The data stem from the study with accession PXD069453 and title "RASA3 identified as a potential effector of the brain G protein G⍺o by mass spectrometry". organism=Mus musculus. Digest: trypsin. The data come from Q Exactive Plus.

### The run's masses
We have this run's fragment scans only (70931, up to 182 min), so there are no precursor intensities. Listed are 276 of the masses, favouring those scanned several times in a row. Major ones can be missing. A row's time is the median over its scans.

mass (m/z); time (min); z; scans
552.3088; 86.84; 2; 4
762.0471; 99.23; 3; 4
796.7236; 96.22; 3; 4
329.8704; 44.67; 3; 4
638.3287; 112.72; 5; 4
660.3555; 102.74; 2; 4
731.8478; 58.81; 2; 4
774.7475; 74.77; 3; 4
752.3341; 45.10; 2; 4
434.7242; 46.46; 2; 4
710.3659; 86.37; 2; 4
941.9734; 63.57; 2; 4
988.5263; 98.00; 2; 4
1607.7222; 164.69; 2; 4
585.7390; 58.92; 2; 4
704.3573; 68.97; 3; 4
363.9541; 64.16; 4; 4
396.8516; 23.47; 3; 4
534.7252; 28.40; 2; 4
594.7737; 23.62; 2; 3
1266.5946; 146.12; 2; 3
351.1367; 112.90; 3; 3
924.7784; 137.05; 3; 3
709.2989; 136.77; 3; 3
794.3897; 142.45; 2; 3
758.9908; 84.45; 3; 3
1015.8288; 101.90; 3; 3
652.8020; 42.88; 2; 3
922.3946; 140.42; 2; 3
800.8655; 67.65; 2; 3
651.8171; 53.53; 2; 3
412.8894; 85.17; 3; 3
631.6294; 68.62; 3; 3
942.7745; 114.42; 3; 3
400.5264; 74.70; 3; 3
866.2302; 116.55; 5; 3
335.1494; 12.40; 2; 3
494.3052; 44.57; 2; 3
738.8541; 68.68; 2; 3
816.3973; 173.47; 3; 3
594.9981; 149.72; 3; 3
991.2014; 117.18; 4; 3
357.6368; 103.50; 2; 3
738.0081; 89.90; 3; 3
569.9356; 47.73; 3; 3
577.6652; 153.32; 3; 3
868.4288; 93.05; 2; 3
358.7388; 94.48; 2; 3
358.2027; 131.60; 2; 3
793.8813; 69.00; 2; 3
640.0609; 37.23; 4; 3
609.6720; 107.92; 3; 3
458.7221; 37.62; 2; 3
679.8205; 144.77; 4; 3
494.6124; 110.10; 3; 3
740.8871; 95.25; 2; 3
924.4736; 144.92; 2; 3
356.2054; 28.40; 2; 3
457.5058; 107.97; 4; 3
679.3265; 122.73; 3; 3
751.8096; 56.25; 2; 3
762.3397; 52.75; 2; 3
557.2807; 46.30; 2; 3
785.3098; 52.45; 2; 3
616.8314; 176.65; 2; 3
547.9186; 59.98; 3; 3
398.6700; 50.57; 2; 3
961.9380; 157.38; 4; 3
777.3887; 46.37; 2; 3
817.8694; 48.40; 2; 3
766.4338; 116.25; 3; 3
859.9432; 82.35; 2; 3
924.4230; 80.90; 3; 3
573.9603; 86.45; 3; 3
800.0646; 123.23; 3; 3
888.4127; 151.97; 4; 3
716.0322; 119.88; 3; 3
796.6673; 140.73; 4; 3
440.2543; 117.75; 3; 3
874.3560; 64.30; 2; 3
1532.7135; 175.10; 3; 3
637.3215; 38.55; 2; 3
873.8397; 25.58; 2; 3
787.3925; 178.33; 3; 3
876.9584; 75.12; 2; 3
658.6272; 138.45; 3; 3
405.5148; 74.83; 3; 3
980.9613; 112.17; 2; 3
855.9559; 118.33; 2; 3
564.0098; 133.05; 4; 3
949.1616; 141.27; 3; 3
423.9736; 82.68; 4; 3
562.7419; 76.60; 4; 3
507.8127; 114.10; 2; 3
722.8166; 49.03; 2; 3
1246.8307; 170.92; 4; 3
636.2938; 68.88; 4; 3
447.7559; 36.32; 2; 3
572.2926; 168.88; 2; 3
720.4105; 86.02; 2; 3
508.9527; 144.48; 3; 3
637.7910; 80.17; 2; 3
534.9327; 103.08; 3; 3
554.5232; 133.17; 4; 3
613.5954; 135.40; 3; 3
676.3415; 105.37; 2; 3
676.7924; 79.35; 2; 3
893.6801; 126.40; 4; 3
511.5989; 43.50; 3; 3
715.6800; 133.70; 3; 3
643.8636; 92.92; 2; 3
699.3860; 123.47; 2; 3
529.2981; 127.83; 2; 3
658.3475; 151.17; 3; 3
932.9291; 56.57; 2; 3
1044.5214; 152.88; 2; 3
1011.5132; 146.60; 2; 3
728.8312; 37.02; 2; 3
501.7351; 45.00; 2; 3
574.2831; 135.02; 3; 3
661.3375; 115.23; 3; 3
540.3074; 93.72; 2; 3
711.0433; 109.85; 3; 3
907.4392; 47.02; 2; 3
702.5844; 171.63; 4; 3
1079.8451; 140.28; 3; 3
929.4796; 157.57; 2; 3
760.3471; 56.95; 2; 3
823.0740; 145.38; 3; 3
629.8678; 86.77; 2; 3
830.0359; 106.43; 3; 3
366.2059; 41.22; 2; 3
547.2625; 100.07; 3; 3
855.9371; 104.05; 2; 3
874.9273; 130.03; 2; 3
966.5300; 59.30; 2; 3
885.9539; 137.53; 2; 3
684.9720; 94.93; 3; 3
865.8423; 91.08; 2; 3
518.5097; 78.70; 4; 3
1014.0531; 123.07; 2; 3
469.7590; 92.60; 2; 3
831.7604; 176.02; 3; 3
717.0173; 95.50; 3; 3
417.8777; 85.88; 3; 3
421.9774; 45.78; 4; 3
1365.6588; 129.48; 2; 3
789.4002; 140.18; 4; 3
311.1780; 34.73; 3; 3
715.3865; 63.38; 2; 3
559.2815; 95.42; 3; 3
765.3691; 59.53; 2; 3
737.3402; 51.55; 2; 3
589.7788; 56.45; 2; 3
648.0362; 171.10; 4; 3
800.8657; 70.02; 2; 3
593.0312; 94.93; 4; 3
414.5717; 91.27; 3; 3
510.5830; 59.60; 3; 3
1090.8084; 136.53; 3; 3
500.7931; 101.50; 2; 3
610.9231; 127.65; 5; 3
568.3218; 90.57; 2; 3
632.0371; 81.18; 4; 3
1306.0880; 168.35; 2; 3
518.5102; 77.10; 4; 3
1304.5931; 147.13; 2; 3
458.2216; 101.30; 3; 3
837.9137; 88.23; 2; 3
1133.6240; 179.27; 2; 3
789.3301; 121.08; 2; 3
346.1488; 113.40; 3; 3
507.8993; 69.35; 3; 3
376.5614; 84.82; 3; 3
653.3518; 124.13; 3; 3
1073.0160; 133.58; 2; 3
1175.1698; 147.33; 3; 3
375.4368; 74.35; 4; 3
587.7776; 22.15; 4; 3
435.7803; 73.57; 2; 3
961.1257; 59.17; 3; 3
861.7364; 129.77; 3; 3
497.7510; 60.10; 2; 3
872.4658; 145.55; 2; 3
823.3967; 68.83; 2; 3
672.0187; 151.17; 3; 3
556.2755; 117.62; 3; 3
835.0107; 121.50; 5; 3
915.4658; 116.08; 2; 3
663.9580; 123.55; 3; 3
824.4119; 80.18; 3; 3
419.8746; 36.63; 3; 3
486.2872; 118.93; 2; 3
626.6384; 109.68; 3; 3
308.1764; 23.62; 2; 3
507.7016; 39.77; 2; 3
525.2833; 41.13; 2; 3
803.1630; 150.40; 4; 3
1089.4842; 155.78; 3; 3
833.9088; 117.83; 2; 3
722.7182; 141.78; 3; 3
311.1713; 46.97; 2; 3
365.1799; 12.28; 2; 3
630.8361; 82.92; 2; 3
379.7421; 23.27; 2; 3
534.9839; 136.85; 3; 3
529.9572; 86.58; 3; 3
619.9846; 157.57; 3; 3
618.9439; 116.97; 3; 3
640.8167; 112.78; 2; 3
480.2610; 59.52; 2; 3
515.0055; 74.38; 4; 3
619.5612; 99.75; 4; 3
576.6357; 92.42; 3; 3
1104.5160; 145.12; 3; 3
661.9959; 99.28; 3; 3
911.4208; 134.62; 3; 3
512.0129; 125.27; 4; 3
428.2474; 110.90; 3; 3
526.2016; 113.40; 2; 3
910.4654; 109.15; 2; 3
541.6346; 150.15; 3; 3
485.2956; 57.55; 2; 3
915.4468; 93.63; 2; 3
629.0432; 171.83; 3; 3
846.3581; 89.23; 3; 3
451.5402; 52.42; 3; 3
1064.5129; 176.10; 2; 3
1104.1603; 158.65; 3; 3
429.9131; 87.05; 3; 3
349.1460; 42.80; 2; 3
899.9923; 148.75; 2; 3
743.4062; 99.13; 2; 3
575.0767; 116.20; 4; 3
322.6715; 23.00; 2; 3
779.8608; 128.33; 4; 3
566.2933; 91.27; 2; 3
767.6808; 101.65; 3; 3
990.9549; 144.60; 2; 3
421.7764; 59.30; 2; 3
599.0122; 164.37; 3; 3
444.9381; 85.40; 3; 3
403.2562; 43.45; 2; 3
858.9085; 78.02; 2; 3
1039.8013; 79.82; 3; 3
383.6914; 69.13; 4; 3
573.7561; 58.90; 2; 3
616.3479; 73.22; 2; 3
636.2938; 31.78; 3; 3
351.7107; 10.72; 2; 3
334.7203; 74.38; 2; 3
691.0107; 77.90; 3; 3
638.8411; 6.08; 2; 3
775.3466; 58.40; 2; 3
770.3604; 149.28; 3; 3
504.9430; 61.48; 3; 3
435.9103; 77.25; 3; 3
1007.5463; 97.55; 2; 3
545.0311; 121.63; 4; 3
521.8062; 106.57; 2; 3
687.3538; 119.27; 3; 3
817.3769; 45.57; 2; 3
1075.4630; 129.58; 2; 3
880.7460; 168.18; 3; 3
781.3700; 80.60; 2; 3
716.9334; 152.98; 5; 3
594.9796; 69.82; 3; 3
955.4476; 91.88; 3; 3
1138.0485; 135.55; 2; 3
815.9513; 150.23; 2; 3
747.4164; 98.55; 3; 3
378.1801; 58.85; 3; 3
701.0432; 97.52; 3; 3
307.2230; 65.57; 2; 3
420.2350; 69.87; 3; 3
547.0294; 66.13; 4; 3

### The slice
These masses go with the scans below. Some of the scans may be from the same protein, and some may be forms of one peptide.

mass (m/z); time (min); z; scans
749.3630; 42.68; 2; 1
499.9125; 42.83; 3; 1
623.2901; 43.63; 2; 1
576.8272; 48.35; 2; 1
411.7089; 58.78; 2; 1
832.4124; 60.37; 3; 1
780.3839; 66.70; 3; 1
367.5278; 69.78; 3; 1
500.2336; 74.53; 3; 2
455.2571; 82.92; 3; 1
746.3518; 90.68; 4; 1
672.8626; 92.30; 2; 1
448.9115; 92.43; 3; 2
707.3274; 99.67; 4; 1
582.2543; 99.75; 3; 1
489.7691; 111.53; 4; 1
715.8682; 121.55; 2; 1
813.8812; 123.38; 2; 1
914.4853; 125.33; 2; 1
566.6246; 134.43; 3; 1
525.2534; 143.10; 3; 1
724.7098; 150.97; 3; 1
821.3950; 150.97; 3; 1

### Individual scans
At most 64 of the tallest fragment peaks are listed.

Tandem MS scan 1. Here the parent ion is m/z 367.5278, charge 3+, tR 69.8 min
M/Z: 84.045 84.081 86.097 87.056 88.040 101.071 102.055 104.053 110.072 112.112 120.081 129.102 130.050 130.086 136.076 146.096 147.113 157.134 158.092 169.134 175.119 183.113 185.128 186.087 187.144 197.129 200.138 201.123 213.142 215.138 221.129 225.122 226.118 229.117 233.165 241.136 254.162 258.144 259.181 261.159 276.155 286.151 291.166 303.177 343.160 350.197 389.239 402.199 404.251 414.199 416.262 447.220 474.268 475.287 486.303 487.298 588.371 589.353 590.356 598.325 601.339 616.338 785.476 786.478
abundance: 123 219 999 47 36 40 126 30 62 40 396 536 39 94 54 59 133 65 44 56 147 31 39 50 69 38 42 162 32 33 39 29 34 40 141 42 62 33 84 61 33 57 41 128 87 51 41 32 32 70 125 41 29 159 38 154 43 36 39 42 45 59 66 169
Explained peaks:
  175.119 y1 +R
  303.177 y2 +Q
  416.262 y3 +L
  487.298 y4 +A
  616.338 y5 +E
  229.117 b2 +DL
  343.160 b3 +N
  414.199 b4 +A
  158.092 y1-NH3
  286.151 y2-NH3
  598.325 y5-H2O
  88.040 a1
  201.123 a2
  84.045 imm(E-H2O)
  86.097 imm(L/I)
  87.056 imm(N)
  101.071 imm(Q)
  102.055 imm(E)
Candidate: DLNAAEALQR, confident
Further peaks fit a co-eluting peptide: FLALGSK [z=2] - y1 147.113, b2 261.159, y3 291.166, y4 404.251, y5 475.287, y6 588.371

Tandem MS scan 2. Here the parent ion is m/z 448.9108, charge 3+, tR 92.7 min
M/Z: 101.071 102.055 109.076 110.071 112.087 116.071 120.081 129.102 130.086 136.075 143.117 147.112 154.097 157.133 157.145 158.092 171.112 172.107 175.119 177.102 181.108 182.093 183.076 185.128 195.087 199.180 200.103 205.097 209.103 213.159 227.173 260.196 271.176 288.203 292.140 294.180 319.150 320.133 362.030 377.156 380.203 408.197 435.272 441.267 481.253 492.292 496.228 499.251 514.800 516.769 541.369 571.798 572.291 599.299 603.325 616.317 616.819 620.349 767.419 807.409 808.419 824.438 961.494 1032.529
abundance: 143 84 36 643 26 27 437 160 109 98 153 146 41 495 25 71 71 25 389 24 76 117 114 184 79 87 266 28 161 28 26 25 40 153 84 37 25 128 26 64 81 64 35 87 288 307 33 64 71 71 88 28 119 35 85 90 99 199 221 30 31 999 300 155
Explained peaks:
  175.119 y1 +R
  288.203 y2 +L
  435.272 y3 +F
  492.292 y4 +G
  620.349 y5 +Q
  767.419 y6 +F
  824.438 y7 +G
  961.494 y8 +H
  481.253 y8++
  1032.529 y9 +A
  516.769 y9++
  616.317 y11++ +AQ
  185.128 b2 +LA
  158.092 y1-NH3
  271.176 y2-NH3
  603.325 y5-NH3
  807.409 y7-NH3
  572.291 y10-NH3++
  157.133 a2
  172.107 internal-AQ-CO
  177.102 internal-GF-CO
  181.108 internal-AH-CO
  195.087 internal-HG
  200.103 internal-AQ
  205.097 internal-GF
  209.103 internal-AH
  408.197 internal-AQAH
  101.071 imm(Q)
  110.071 imm(H)
  112.087 imm(R-NH3)
  120.081 imm(F)
  616.819 y11++ M+1
  808.419 y7-NH3 M+1
Candidate: LAQAHGFQGFLR, confident

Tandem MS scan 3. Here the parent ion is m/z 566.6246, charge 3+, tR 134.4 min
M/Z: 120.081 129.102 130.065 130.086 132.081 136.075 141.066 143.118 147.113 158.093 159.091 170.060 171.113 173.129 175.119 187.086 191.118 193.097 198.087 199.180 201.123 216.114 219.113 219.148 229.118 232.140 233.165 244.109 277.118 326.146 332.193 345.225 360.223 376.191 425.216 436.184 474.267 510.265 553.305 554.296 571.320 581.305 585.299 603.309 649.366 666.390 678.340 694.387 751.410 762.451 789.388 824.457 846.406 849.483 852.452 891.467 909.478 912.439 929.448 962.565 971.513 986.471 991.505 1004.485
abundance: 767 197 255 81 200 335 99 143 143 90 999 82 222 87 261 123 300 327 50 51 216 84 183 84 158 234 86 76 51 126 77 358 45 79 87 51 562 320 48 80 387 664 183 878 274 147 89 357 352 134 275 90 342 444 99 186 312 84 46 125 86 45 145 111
Explained peaks:
  175.119 y1 +R
  232.140 y2 +G
  345.225 y3 +L
  474.267 y4 +E
  603.309 y5 +E
  789.388 y6 +W
  846.406 y7 +G
  1004.485 y9 +GT
  191.118 b3++ +[Gln->pyro-Glu]-QRL
  510.265 b4 +E
  581.305 b5 +A
  694.387 b6 +L
  751.410 b7 +G
  852.452 b8 +T
  909.478 b9 +G
  158.093 y1-NH3
  585.299 y5-H2O
  929.448 y8-H2O
  986.471 y9-H2O
  891.467 b9-H2O
  553.305 a5
  666.390 a6
  824.457 a8
  143.118 internal-LG-CO
  171.113 internal-LG
  216.114 internal-GW-CO
  244.109 internal-GW
  159.091 imm(W)
Candidate: [Gln->pyro-Glu]-QRLEALGTGWEELGR, confident

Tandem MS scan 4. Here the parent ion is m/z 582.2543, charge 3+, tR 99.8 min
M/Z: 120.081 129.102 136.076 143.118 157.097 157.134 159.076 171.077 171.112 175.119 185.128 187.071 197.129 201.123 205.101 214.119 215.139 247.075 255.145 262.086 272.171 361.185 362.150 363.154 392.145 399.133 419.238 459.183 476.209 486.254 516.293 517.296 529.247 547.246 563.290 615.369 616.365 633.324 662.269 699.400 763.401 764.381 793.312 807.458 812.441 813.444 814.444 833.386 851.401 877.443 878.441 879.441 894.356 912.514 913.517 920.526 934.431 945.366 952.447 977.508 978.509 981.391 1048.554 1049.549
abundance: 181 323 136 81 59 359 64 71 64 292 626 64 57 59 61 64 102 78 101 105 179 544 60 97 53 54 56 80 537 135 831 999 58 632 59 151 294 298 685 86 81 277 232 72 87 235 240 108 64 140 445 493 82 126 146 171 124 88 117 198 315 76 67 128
Explained peaks:
  175.119 y1 +R
  361.185 y3 +GE
  476.209 y4 +N[Deamidated]
  547.246 y5 +A
  662.269 y6 +D
  793.312 y7 +M
  894.356 y8 +T
  981.391 y9 +S
  486.254 b4
  633.324 b5 +F
  851.401 b7 +MS
  952.447 b8 +T
  459.183 y4-NH3
  833.386 b7-H2O
  934.431 b8-H2O
  392.145 internal-EDF
  120.081 imm(F)
Candidate: KLEDFMSTMDAN[Deamidated]GER, confident

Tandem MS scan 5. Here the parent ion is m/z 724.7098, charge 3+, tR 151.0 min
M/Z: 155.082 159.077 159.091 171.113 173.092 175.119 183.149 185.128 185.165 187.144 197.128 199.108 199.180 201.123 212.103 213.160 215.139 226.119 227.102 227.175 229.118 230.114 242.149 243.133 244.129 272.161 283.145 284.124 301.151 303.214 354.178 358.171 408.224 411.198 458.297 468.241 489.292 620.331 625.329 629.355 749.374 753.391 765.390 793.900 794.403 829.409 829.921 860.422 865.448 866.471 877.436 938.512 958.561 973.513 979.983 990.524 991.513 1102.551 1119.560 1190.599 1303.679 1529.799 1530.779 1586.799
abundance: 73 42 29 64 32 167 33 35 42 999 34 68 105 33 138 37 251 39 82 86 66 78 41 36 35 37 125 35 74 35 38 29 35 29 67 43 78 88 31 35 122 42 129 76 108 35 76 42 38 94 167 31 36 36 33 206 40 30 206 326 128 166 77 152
Explained peaks:
  175.119 y1 +R
  303.214 y2 +K
  489.292 y3 +W
  620.331 y4 +M
  749.374 y5 +E
  877.436 y6 +Q
  990.524 y7 +L
  1119.560 y8 +E
  1190.599 y9 +A
  1303.679 y10 +L
  765.390 y12++ +PE
  1586.799 y13 +G
  793.900 y13++
  215.139 b2 +TL
  272.161 b3 +G
  197.128 b2-H2O
  625.329 b8-H2O
  187.144 a2
  155.082 internal-GP
  159.077 internal-GT
  171.113 internal-LG
  173.092 internal-TA
  185.128 internal-LA
  199.108 internal-PE-CO
  212.103 internal-GTA-H2O
  226.119 internal-AGP
  227.102 internal-PE
  230.114 internal-GTA
  242.149 internal-LQ
  243.133 internal-EL
  244.129 internal-TAA
  284.124 internal-GPE
  301.151 internal-GTAA
  159.091 imm(W)
  794.403 y13++ M+1
Candidate: TLGTAAAGPELAELQEMWKR, confident

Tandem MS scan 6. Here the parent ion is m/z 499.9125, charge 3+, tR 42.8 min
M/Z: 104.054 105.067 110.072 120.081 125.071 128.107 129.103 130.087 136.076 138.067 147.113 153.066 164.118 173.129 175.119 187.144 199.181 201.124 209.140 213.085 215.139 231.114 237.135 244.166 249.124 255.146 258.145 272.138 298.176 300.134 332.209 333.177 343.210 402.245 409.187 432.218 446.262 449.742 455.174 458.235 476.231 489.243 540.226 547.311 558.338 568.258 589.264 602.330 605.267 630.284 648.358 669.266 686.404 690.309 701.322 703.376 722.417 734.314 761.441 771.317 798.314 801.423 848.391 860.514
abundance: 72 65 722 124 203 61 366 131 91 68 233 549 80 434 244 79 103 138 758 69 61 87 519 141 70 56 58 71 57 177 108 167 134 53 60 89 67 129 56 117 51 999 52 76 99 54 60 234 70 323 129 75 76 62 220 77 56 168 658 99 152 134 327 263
Explained peaks:
  175.119 y1 +R
  432.218 y3 +QE
  489.243 y4 +G
  602.330 y5 +I
  703.376 y6 +T
  589.264 b5-H2O
  690.309 b6-H2O
  249.124 a2
  120.081 imm(F)
Candidate: EFSKDTSTIGQER, fairly confident

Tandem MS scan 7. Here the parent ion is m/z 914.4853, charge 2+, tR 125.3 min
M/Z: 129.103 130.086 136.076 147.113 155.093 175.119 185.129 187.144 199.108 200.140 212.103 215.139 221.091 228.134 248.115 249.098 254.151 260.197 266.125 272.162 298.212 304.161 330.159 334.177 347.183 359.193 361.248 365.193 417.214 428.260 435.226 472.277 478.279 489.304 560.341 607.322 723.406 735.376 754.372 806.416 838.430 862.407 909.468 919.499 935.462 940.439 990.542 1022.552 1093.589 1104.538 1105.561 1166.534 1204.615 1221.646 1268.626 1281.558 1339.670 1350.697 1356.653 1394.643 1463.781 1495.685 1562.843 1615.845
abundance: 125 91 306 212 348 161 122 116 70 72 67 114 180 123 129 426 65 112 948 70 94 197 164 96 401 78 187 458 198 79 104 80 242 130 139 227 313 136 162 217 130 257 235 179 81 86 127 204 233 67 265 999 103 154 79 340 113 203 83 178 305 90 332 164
Explained peaks:
  147.113 y1 +K
  260.197 y2 +I
  361.248 y3 +T
  489.304 y4 +Q
  560.341 y5 +A
  723.406 y6 +Y
  838.430 y7 +D
  909.468 y8 +A
  1022.552 y9 +L
  1093.589 y10 +A
  1221.646 y11 +Q
  1350.697 y12 +E
  1463.781 y13 +L
  1562.843 y14 +V
  266.125 b2 +HQ
  365.193 b3 +V
  478.279 b4 +L
  607.322 b5 +E
  735.376 b6 +Q
  806.416 b7 +A
  919.499 b8 +L
  990.542 b9 +A
  1105.561 b10 +D
  1268.626 b11 +Y
  1339.670 b12 +A
  129.103 y1-H2O
  130.086 y1-NH3
  472.277 y4-NH3
  1204.615 y11-NH3
  248.115 b2-H2O
  249.098 b2-NH3
  347.183 b3-H2O
  185.129 internal-AL
  187.144 internal-TI-CO
  200.140 internal-QV-CO
  215.139 internal-TI
  228.134 internal-QV
  136.076 imm(Y)
Candidate: HQVLEQALADYAQTIK, confident

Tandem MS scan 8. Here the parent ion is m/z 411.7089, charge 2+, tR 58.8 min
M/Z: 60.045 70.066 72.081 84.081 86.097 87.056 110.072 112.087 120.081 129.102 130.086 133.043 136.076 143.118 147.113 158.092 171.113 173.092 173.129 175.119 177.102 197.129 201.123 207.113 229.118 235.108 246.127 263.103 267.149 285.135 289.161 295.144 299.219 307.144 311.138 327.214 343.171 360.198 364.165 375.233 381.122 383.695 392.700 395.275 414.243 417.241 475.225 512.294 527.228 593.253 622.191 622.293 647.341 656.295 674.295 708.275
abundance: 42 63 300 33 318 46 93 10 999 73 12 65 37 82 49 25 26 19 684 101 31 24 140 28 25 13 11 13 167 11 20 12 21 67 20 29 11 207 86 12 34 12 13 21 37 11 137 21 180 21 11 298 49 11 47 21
Explained peaks:
  175.119 y1 +R
  289.161 y2 +N
  360.198 y3 +A
  475.225 y4 +D
  622.293 y5 +F
  201.123 b2 +SL
  158.092 y1-NH3
  343.171 y3-NH3
  60.045 a1
  173.129 a2
  235.108 internal-FD-CO
  263.103 internal-FD
  86.097 imm(L/I)
  87.056 imm(N)
  112.087 imm(R-NH3)
  120.081 imm(F)
Candidate: SLFDANR, confident

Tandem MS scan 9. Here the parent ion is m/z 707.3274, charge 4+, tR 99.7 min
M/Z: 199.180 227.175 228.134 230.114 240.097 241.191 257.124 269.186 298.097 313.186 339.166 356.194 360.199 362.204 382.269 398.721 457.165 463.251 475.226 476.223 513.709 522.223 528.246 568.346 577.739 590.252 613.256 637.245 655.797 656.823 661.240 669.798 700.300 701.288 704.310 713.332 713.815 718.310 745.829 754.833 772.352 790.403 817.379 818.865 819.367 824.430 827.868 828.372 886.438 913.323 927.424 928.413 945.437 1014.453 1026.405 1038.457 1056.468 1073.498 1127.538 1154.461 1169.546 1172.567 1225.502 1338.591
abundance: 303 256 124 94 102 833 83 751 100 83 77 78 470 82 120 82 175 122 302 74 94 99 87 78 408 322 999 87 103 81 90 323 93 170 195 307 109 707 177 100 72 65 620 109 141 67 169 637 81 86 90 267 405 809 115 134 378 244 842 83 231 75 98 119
Explained peaks:
  360.199 y3 +GQR
  475.226 y4 +D
  590.252 y5 +D
  718.310 y6 +Q
  817.379 y7 +V
  945.437 y8 +Q
  1073.498 y9 +Q
  1172.567 y10 +V
  298.097 b2 +HC[Carbamidomethyl]
  661.240 b5 +AYE
  913.323 b7 +HD
  457.165 b7++
  1026.405 b8 +I
  513.709 b8++
  1154.461 b9 +Q
  577.739 b9++
  1225.502 b10 +A
  613.256 b10++
  1338.591 b11 +L
  669.798 b11++
  827.868 b14++ +STQ
  700.300 y6-H2O
  701.288 y6-NH3
  927.424 y8-H2O
  928.413 y8-NH3
  1056.468 y9-NH3
  528.246 y9-H2O++
  704.310 b12-H2O++
  754.833 b13-H2O++
  818.865 b14-H2O++
  228.134 internal-QV
  230.114 internal-TQ
  257.124 internal-QQ
  313.186 internal-IQA
  356.194 internal-QVQ
  819.367 b14-H2O++ M+1
Candidate: HC[Carbamidomethyl]AYEHDIQALSTQVQQVQDDGQR, confident

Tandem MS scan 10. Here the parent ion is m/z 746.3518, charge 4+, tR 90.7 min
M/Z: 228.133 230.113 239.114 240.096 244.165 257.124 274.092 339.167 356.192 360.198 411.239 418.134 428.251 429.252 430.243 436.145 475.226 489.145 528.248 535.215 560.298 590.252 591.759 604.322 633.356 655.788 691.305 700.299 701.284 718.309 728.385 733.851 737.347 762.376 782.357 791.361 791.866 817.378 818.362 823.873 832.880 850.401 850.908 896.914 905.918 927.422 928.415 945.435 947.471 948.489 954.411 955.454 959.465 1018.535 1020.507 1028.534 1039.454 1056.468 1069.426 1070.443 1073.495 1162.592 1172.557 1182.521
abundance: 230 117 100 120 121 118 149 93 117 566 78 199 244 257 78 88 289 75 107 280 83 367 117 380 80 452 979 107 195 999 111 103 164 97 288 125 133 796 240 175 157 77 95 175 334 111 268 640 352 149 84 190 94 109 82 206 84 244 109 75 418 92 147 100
Against scan 9, this peptide measures about 156.10 Da heavier. The peaks in common include scan 9's y3, y4, y5, y6, y7, y8, y9 and y10. Moved by the same mass, divided by the ion's charge: that scan's b7 to 1069.426 (b8 here), b7++ to 535.215 (b8++ here), b8 to 1182.521 (b9 here), b8++ to 591.759 (b9++ here), b9++ to 655.788 (b10++ here).
Explained peaks:
  360.198 y3 +GQR
  475.226 y4 +D
  590.252 y5 +D
  718.309 y6 +Q
  817.378 y7 +V
  945.435 y8 +Q
  1073.495 y9 +Q
  1172.557 y10 +V
  1069.426 b8
  535.215 b8++
  1182.521 b9 +I
  591.759 b9++
  655.788 b10++ +Q
  691.305 b11++ +A
  791.361 b13++ +LS
  905.918 b15++ +TQ
  955.454 b16++ +V
  700.299 y6-H2O
  701.284 y6-NH3
  927.422 y8-H2O
  928.415 y8-NH3
  1056.468 y9-NH3
  528.248 y9-H2O++
  948.489 y17-H2O++
  782.357 b13-H2O++
  832.880 b14-H2O++
  896.914 b15-H2O++
  228.133 internal-QV
  230.113 internal-TQ
  257.124 internal-QQ
  356.192 internal-QVQ
  791.866 b13++ M+1
Candidate: RHC[Carbamidomethyl]AYEHDIQALSTQVQQVQDDGQR, confident

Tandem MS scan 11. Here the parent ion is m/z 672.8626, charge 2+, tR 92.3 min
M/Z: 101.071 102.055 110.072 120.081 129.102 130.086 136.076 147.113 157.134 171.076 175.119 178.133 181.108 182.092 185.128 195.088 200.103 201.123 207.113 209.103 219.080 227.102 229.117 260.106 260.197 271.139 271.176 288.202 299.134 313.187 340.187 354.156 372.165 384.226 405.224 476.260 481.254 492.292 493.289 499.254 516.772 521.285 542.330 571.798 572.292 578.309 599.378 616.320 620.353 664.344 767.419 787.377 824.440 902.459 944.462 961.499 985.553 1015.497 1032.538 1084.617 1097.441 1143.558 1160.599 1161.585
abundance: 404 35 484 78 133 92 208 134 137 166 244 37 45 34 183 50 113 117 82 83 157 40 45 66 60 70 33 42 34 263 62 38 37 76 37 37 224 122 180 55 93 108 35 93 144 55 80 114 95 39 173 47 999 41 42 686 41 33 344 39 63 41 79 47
The same neutral mass as scan 2, at another charge and at about the same time. Shared peaks include scan 2's y5, y6, y7, y8, y8++, y9, y9++ and y11++.
Explained peaks:
  175.119 y1 +R
  288.202 y2 +L
  492.292 y4 +GF
  620.353 y5 +Q
  767.419 y6 +F
  824.440 y7 +G
  961.499 y8 +H
  481.254 y8++
  1032.538 y9 +A
  516.772 y9++
  1160.599 y10 +Q
  616.320 y11++ +A
  185.128 b2 +LA
  313.187 b3 +Q
  384.226 b4 +A
  521.285 b5 +H
  578.309 b6 +G
  271.176 y2-NH3
  572.292 y10-NH3++
  157.134 a2
  493.289 a5
  664.344 precursor-NH3++
  181.108 internal-AH-CO
  195.088 internal-HG
  200.103 internal-AQ
  209.103 internal-AH
  271.139 internal-AQA
  101.071 imm(Q)
  110.072 imm(H)
  120.081 imm(F)
Candidate: LAQAHGFQGFLR, confident

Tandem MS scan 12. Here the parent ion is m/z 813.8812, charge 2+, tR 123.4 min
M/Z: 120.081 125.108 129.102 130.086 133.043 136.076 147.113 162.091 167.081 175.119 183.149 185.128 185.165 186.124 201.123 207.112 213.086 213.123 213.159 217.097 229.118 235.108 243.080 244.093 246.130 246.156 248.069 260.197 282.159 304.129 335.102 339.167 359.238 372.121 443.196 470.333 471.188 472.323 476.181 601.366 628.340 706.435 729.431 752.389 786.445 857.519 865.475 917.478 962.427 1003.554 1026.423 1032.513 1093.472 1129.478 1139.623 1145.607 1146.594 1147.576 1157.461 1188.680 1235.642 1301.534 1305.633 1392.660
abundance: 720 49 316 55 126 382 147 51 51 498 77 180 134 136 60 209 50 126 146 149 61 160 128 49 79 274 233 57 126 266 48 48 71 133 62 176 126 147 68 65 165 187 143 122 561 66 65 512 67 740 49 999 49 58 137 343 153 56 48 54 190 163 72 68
Explained peaks:
  175.119 y1 +R
  246.156 y2 +A
  359.238 y3 +L
  472.323 y4 +L
  601.366 y5 +E
  729.431 y6 +Q
  786.445 y7 +G
  917.478 y8 +M
  1032.513 y9 +D
  1145.607 y10 +I
  1305.633 y11 +C[Carbamidomethyl]
  1392.660 y12 +S
  235.108 b2 +FS
  217.097 b2-H2O
  304.129 b3-H2O
  207.112 a2
  185.128 internal-LA
  201.123 internal-ID-CO
  229.118 internal-ID
  248.069 internal-SC[Carbamidomethyl]
  335.102 internal-SSC[Carbamidomethyl]
  476.181 internal-SC[Carbamidomethyl]ID
  120.081 imm(F)
  133.043 imm(C(cam))
Candidate: FSSC[Carbamidomethyl]IDMGQELLAR, confident

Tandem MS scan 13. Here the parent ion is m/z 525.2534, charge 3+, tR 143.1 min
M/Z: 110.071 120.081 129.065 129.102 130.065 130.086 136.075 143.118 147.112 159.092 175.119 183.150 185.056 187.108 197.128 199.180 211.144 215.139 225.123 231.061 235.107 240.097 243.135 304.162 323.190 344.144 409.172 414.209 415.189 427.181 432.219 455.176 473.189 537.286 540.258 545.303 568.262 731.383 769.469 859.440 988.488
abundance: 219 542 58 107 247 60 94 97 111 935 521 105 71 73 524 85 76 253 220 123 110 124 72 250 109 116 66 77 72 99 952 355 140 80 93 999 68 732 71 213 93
Explained peaks:
  175.119 y1 +R
  304.162 y2 +E
  432.219 y3 +Q
  545.303 y4 +I
  731.383 y5 +W
  859.440 y6 +Q
  988.488 y7 +E
  243.135 b2 +EL
  473.189 b4 +DD
  414.209 y3-H2O
  415.189 y3-NH3
  225.123 b2-H2O
  455.176 b4-H2O
  568.262 b5-H2O
  215.139 a2
  231.061 internal-DD
  344.144 internal-LDD
  159.092 imm(W)
Candidate: ELDDLEQWIQER, confident

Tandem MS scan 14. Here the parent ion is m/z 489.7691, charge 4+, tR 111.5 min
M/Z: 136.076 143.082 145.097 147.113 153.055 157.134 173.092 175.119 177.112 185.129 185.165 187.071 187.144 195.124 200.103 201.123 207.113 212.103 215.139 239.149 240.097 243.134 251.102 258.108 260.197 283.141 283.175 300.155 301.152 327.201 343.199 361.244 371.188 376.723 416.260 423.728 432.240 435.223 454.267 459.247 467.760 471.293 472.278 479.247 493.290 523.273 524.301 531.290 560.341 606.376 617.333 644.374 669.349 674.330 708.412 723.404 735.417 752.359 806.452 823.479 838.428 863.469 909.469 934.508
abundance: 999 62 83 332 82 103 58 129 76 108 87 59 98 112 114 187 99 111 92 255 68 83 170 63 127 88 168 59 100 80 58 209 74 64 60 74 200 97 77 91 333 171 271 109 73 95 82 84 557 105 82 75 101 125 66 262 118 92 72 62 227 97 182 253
Relative to scan 7, the neutral mass is about 128.09 Da heavier. Shared peaks include scan 7's y1, y2, y3, y5, y6, y7 and y8. Shifted by that mass: that scan's b3 to 493.290 (b4 here), b4 to 606.376 (b5 here), b5 to 735.417 (b6 here), b6 to 863.469 (b7 here), b7 to 934.508 (b8 here).
Explained peaks:
  147.113 y1 +K
  260.197 y2 +I
  361.244 y3 +T
  560.341 y5 +AQ
  723.404 y6 +Y
  838.428 y7 +D
  909.469 y8 +A
  493.290 b4
  606.376 b5 +L
  735.417 b6 +E
  863.469 b7 +Q
  432.240 b7++
  934.508 b8 +A
  467.760 b8++
  524.301 b9++ +L
  617.333 b11++ +AD
  471.293 y4-H2O
  472.278 y4-NH3
  423.728 b7-NH3++
  459.247 b8-NH3++
  157.134 internal-AL-CO
  185.129 internal-AL
  187.071 internal-AD
  187.144 internal-TI-CO
  200.103 internal-QA
  215.139 internal-TI
  240.097 internal-EQ-H2O
  243.134 internal-LE
  258.108 internal-EQ
  283.141 internal-AQT-H2O
  300.155 internal-LAD
  301.152 internal-AQT
  343.199 internal-QTI
  136.076 imm(Y)
Candidate: KHQVLEQALADYAQTIK, confident
Further peaks fit a co-eluting peptide: LYRPPPVLDALGR [z=3] - y1 175.119, y4 416.260, y5 531.290, y6 644.374, b7 823.479

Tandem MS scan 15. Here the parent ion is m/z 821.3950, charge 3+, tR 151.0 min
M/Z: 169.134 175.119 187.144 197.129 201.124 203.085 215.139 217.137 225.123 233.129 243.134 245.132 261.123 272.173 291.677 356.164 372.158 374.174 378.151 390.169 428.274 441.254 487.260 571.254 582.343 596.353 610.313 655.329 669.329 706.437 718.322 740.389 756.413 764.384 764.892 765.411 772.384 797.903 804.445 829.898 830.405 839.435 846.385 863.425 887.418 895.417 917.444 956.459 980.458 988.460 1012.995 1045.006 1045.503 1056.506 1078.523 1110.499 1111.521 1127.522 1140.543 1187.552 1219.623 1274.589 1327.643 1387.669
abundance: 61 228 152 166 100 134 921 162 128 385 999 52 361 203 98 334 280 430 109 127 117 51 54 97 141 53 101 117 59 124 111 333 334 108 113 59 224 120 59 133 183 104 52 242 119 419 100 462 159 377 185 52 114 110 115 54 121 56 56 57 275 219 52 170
Explained peaks:
  175.119 y1 +R
  272.173 y2 +P
  428.274 y3 +R
  756.413 y6 +AQE
  772.384 y13++
  829.898 y14++ +D
  895.417 y15++ +M
  988.460 y16++ +W
  1045.006 y17++ +L
  243.134 b2 +EL
  374.174 b3 +M
  487.260 b4 +L
  740.389 y13-CH4SO++
  797.903 y14-CH4SO++
  863.425 y15-CH4SO++
  956.459 y16-CH4SO++
  225.123 b2-H2O
  356.164 b3-H2O
  655.329 b5-H2O
  215.139 a2
  217.137 internal-LM-CO
  245.132 internal-LM
  830.405 y14++ M+1
  1045.503 y17++ M+1
Candidate: ELMLWMDGINLQM[Oxidation]DAQERPR, confident

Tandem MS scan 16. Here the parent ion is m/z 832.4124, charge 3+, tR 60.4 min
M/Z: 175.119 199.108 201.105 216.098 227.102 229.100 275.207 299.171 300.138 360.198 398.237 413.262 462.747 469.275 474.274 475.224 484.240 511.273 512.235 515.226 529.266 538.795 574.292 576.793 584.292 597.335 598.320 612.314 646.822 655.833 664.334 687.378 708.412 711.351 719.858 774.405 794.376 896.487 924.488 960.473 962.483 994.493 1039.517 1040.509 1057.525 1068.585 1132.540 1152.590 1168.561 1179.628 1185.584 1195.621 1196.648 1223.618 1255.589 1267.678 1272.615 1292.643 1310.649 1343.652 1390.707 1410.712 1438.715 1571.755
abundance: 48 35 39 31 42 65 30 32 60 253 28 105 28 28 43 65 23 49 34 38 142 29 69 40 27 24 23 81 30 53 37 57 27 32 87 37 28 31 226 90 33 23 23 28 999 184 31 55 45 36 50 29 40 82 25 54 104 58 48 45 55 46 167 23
Explained peaks:
  175.119 y1 +R
  360.198 y3 +GQ
  475.224 y4 +D
  574.292 y5 +V
  687.378 y6 +L
  774.405 y7 +S
  960.473 y9 +EG
  1057.525 y10 +P
  529.266 y10++
  1185.584 y11 +Q
  1272.615 y12 +S
  1343.652 y13 +A
  1571.755 y15 +PM
  413.262 b3 +RKQ
  708.412 b6 +PPT
  924.488 b8 +SE
  462.747 b8++
  511.273 b9++ +P
  1152.590 b10 +M
  576.793 b10++
  1223.618 b11 +A
  612.314 b11++
  1310.649 b12 +S
  655.833 b12++
  1438.715 b13 +Q
  719.858 b13++
  1039.517 y10-H2O
  1040.509 y10-NH3
  1168.561 y11-NH3
  584.292 y11-H2O++
  1255.589 y12-NH3
  1292.643 b12-H2O
  646.822 b12-H2O++
  711.351 b13-NH3++
  896.487 a8
  1195.621 a11
  1410.712 a13
  199.108 internal-PT
  201.105 internal-PM-CO
  216.098 internal-SQ
  227.102 internal-EP
  229.100 internal-PM
  300.138 internal-PMA
  484.240 internal-PEGSL
  512.235 internal-PPTSE
  515.226 internal-PMASQ
Candidate: RKQPPTSEPMASQPEGSLVDGQR, confident
Further peaks fit a co-eluting peptide: VGLQAQPMHSELVKK [z=2] - y2 275.207, b4 398.237, b5 469.275, b6 597.335, b9 962.483, y9 1068.585, y10 1196.648, y11 1267.678, b13 1390.707

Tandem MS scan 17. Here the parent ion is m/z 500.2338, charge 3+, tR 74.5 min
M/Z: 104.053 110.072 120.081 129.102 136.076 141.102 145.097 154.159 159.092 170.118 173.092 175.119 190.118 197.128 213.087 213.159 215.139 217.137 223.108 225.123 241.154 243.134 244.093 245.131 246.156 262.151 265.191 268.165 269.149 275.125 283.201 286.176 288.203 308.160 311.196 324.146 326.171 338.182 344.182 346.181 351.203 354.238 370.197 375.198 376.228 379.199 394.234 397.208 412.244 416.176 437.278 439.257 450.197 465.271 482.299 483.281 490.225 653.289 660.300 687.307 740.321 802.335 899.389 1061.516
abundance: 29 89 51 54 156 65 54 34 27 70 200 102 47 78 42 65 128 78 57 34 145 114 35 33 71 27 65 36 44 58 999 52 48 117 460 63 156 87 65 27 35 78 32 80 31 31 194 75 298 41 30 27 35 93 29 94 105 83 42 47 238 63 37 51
Explained peaks:
  175.119 y1 +R
  246.156 y2 +A
  375.198 y3 +E
  490.225 y4 +D
  653.289 y5 +Y
  740.321 y6 +S
  245.131 b2 +ML
  346.181 b3 +T
  660.300 b6 +AQD
  217.137 a2
  104.053 imm(M)
  136.076 imm(Y)
Candidate: MLTAQDVSYDEAR, confident

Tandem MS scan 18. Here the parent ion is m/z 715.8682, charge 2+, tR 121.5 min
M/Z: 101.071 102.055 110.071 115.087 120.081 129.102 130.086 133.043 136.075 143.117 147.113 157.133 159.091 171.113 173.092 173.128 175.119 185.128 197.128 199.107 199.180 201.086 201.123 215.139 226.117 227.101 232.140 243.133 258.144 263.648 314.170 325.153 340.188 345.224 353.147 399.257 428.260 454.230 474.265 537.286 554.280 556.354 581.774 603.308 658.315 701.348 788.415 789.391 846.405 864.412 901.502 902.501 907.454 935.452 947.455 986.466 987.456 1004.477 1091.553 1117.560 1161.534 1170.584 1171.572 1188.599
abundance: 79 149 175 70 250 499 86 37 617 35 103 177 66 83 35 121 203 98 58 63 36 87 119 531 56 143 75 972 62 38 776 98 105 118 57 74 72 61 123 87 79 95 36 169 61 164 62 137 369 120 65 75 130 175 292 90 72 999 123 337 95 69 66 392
Relative to scan 3, this peptide measures about 267.13 Da lighter. The peaks in common include scan 3's y1, y2, y3, y4, y5, y6, y7 and y9. Shifted by that mass: that scan's b4 to 243.133 (b2 here), b5 to 314.170 (b3 here).
Explained peaks:
  175.119 y1 +R
  232.140 y2 +G
  345.224 y3 +L
  474.265 y4 +E
  603.308 y5 +E
  789.391 y6 +W
  846.405 y7 +G
  947.455 y8 +T
  1004.477 y9 +G
  1117.560 y10 +L
  1188.599 y11 +A
  243.133 b2 +LE
  314.170 b3 +A
  986.466 y9-H2O
  987.456 y9-NH3
  1170.584 y11-H2O
  1171.572 y11-NH3
  215.139 a2
  143.117 internal-LG-CO
  157.133 internal-AL-CO
  171.113 internal-LG
  173.092 internal-EA-CO
  185.128 internal-AL
  201.086 internal-EA
  102.055 imm(E)
  159.091 imm(W)
Candidate: LEALGTGWEELGR, confident

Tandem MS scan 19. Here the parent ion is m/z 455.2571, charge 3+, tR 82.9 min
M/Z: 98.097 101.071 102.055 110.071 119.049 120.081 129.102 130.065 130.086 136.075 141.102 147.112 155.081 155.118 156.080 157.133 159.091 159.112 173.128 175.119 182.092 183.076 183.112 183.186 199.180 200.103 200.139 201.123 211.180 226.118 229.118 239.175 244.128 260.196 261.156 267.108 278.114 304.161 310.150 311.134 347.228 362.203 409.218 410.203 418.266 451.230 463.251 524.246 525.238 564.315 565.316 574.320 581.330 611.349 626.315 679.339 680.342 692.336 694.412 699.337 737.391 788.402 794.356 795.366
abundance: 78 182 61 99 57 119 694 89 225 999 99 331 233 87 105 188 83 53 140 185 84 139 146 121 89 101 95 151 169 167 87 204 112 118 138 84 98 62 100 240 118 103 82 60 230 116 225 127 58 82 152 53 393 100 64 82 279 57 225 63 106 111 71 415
Explained peaks:
  147.112 y1 +K
  260.196 y2 +L
  347.228 y3 +S
  418.266 y4 +A
  581.330 y5 +Y
  694.412 y6 +L
  200.103 b2 +QA
  129.102 y1-H2O
  130.086 y1-NH3
  201.123 y4-NH3++
  574.320 y10-NH3++
  182.092 b2-H2O
  183.076 b2-NH3
  310.150 b3-H2O
  311.134 b3-NH3
  409.218 b4-H2O
  410.203 b4-NH3
  524.246 b5-H2O
  101.071 a1
  244.128 internal-DK
  136.075 imm(Y)
Candidate: QAQVDKLYASLK, confident

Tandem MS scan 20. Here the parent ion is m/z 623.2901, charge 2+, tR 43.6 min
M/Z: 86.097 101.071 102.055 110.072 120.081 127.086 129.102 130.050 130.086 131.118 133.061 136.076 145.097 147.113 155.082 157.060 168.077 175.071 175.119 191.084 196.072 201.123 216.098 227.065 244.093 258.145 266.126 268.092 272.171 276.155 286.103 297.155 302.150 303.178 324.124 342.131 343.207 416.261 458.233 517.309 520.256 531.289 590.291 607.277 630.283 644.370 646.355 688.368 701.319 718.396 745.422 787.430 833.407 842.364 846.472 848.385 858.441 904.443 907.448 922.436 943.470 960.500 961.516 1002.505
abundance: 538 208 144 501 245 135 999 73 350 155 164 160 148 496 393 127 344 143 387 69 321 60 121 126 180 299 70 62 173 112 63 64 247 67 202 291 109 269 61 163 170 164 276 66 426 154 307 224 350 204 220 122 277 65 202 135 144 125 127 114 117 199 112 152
Explained peaks:
  147.113 y1 +K
  276.155 y2 +E
  590.291 y4 +WQ
  718.396 y5 +K
  833.407 y6 +D
  904.443 y7 +A
  342.131 b3 +[Gln->pyro-Glu]-QET
  842.364 b7
  129.102 y1-H2O
  130.086 y1-NH3
  258.145 y2-H2O
  324.124 b3-H2O
  101.071 imm(Q)
  102.055 imm(E)
Candidate: [Gln->pyro-Glu]-QETADKWQEK, confident

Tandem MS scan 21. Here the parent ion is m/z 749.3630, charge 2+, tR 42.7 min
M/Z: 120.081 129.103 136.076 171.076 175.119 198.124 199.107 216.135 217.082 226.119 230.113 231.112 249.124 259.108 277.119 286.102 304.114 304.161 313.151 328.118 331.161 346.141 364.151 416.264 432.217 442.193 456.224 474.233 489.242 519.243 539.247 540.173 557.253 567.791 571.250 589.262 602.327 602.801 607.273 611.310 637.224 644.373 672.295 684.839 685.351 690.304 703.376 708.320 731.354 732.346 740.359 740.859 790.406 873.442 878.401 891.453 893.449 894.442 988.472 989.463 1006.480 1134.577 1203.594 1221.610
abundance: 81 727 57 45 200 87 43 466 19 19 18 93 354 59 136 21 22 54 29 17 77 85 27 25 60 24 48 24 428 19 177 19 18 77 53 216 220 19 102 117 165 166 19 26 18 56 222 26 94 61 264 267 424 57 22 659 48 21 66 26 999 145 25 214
Same neutral mass as scan 6, at another charge and at about the same time. Recurring here: scan 6's y1, y3, y4, y5 and y6.
Explained peaks:
  175.119 y1 +R
  304.161 y2 +E
  432.217 y3 +Q
  489.242 y4 +G
  602.327 y5 +I
  703.376 y6 +T
  790.406 y7 +S
  891.453 y8 +T
  1006.480 y9 +D
  1134.577 y10 +K
  567.791 y10++
  1221.610 y11 +S
  611.310 y11++
  684.839 y12++ +F
  277.119 b2 +EF
  364.151 b3 +S
  607.273 b5 +KD
  708.320 b6 +T
  873.442 y8-H2O
  988.472 y9-H2O
  989.463 y9-NH3
  1203.594 y11-H2O
  602.801 y11-NH3++
  259.108 b2-H2O
  346.141 b3-H2O
  474.233 b4-H2O
  589.262 b5-H2O
  690.304 b6-H2O
  249.124 a2
  740.359 precursor-H2O++
  198.124 internal-SK-H2O
  216.135 internal-SK
  217.082 internal-DT
  286.102 internal-DTS-H2O
  304.114 internal-DTS
  313.151 internal-SKD-H2O
  331.161 internal-SKD
  120.081 imm(F)
  740.859 precursor-H2O++ M+1
Candidate: EFSKDTSTIGQER, confident

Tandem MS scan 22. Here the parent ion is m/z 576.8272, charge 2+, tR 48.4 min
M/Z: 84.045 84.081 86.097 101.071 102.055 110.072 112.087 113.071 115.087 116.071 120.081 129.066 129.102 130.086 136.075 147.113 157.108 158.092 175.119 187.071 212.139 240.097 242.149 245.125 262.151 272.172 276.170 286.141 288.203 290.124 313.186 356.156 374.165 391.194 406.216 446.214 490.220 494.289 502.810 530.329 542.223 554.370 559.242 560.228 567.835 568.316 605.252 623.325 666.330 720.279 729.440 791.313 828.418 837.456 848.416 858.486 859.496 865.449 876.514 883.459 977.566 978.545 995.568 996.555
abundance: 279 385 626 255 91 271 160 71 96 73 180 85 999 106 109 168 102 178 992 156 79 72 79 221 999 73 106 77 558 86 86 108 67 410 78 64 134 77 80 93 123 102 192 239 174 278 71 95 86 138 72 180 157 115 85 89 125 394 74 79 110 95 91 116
Explained peaks:
  175.119 y1 +R
  288.203 y2 +L
  530.329 y4 +LE
  883.459 y7 +SHE
  996.555 y8 +L
  494.289 b4
  623.325 b5 +E
  865.449 b7 +LE
  978.545 b8 +L
  157.108 y1-H2O
  158.092 y1-NH3
  848.416 b7-NH3
  837.456 a7
  568.316 precursor-NH3++
  84.045 imm(E-H2O)
  86.097 imm(L/I)
  102.055 imm(E)
  110.072 imm(H)
  112.087 imm(R-NH3)
Candidate: RLSHELELR, confident

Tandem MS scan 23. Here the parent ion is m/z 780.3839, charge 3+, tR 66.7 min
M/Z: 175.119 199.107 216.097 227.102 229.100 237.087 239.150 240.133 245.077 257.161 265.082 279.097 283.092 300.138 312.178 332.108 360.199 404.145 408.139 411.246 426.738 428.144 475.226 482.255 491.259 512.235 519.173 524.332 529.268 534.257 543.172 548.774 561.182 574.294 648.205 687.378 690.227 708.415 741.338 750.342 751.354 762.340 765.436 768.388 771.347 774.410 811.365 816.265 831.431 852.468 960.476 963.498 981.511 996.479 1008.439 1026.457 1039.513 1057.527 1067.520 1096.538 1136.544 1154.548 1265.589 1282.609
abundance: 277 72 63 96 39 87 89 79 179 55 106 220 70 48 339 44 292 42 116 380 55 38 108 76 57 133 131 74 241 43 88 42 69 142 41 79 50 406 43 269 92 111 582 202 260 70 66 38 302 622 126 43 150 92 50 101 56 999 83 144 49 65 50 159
Against scan 16, the neutral mass is about 156.09 Da lighter. Shared peaks include that scan's y3, y4, y5, y6, y7, y9, y10 and y10++. Moved by the same mass: scan 16's b8 to 768.388 (b7 here), b11 to 1067.520 (b10 here), b12 to 1154.548 (b11 here), b13 to 1282.609 (b12 here).
Explained peaks:
  175.119 y1 +R
  360.199 y3 +GQ
  475.226 y4 +D
  574.294 y5 +V
  687.378 y6 +L
  774.410 y7 +S
  831.431 y8 +G
  960.476 y9 +E
  1057.527 y10 +P
  529.268 y10++
  257.161 b2 +KQ
  768.388 b7
  996.479 b9 +PM
  1067.520 b10 +A
  1154.548 b11 +S
  1282.609 b12 +Q
  1039.513 y10-H2O
  239.150 b2-H2O
  240.133 b2-NH3
  751.354 b7-NH3
  1136.544 b11-H2O
  1265.589 b12-NH3
  300.138 internal-PMA
  512.235 internal-PPTSE
Candidate: KQPPTSEPMASQPEGSLVDGQR, confident

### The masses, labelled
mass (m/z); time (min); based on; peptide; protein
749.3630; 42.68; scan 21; EFSKDTSTIGQER; Sptbn2
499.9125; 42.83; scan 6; EFSKDTSTIGQER; Sptbn2
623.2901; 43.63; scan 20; [Gln->pyro-Glu]-QETADKWQEK; Sptbn2
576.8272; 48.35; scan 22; RLSHELELR; Sptbn2
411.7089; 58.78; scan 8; SLFDANR; Sptbn2
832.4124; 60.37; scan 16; RKQPPTSEPMASQPEGSLVDGQR; Sptbn2
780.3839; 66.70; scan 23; KQPPTSEPMASQPEGSLVDGQR; Sptbn2
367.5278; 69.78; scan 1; DLNAAEALQR; Sptbn2
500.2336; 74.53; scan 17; MLTAQDVSYDEAR; Sptbn2
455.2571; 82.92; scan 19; QAQVDKLYASLK; Sptbn2
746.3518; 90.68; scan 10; RHC[Carbamidomethyl]AYEHDIQALSTQVQQVQDDGQR; Sptbn2
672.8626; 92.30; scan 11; LAQAHGFQGFLR; Sptbn2
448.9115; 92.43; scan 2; LAQAHGFQGFLR; Sptbn2
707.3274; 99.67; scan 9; HC[Carbamidomethyl]AYEHDIQALSTQVQQVQDDGQR; Sptbn2
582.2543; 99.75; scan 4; KLEDFMSTMDAN[Deamidated]GER; Sptbn2
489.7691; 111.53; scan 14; KHQVLEQALADYAQTIK; Sptbn2
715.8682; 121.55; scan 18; LEALGTGWEELGR; Sptbn2
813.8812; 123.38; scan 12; FSSC[Carbamidomethyl]IDMGQELLAR; Sptbn2
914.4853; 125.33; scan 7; HQVLEQALADYAQTIK; Sptbn2
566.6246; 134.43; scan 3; [Gln->pyro-Glu]-QRLEALGTGWEELGR; Sptbn2
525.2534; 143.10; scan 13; ELDDLEQWIQER; Sptbn2
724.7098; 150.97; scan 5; TLGTAAAGPELAELQEMWKR; Sptbn2
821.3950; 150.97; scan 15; ELMLWMDGINLQM[Oxidation]DAQERPR; Sptbn2

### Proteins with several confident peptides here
- Scans 1, 2, 3, 4, 5, 6, 7, 8, 9, 10, 11, 12, 13, 14, 15, 16, 17, 18, 19, 20, 21, 22 and 23: 21 peptides of Spectrin beta chain (Sptbn2, Q68FG2). These scans cover residues 1145-1159, 1168-1179, 1213-1227, 1298-1310, 1378-1384, 1553-1580, 1629-1645, 1669-1680, 1702-1713, 1738-1750, 1831-1865, 1918-1937, 1963-1976, 1996-2005 and 2095-2117 of its 2388 residues.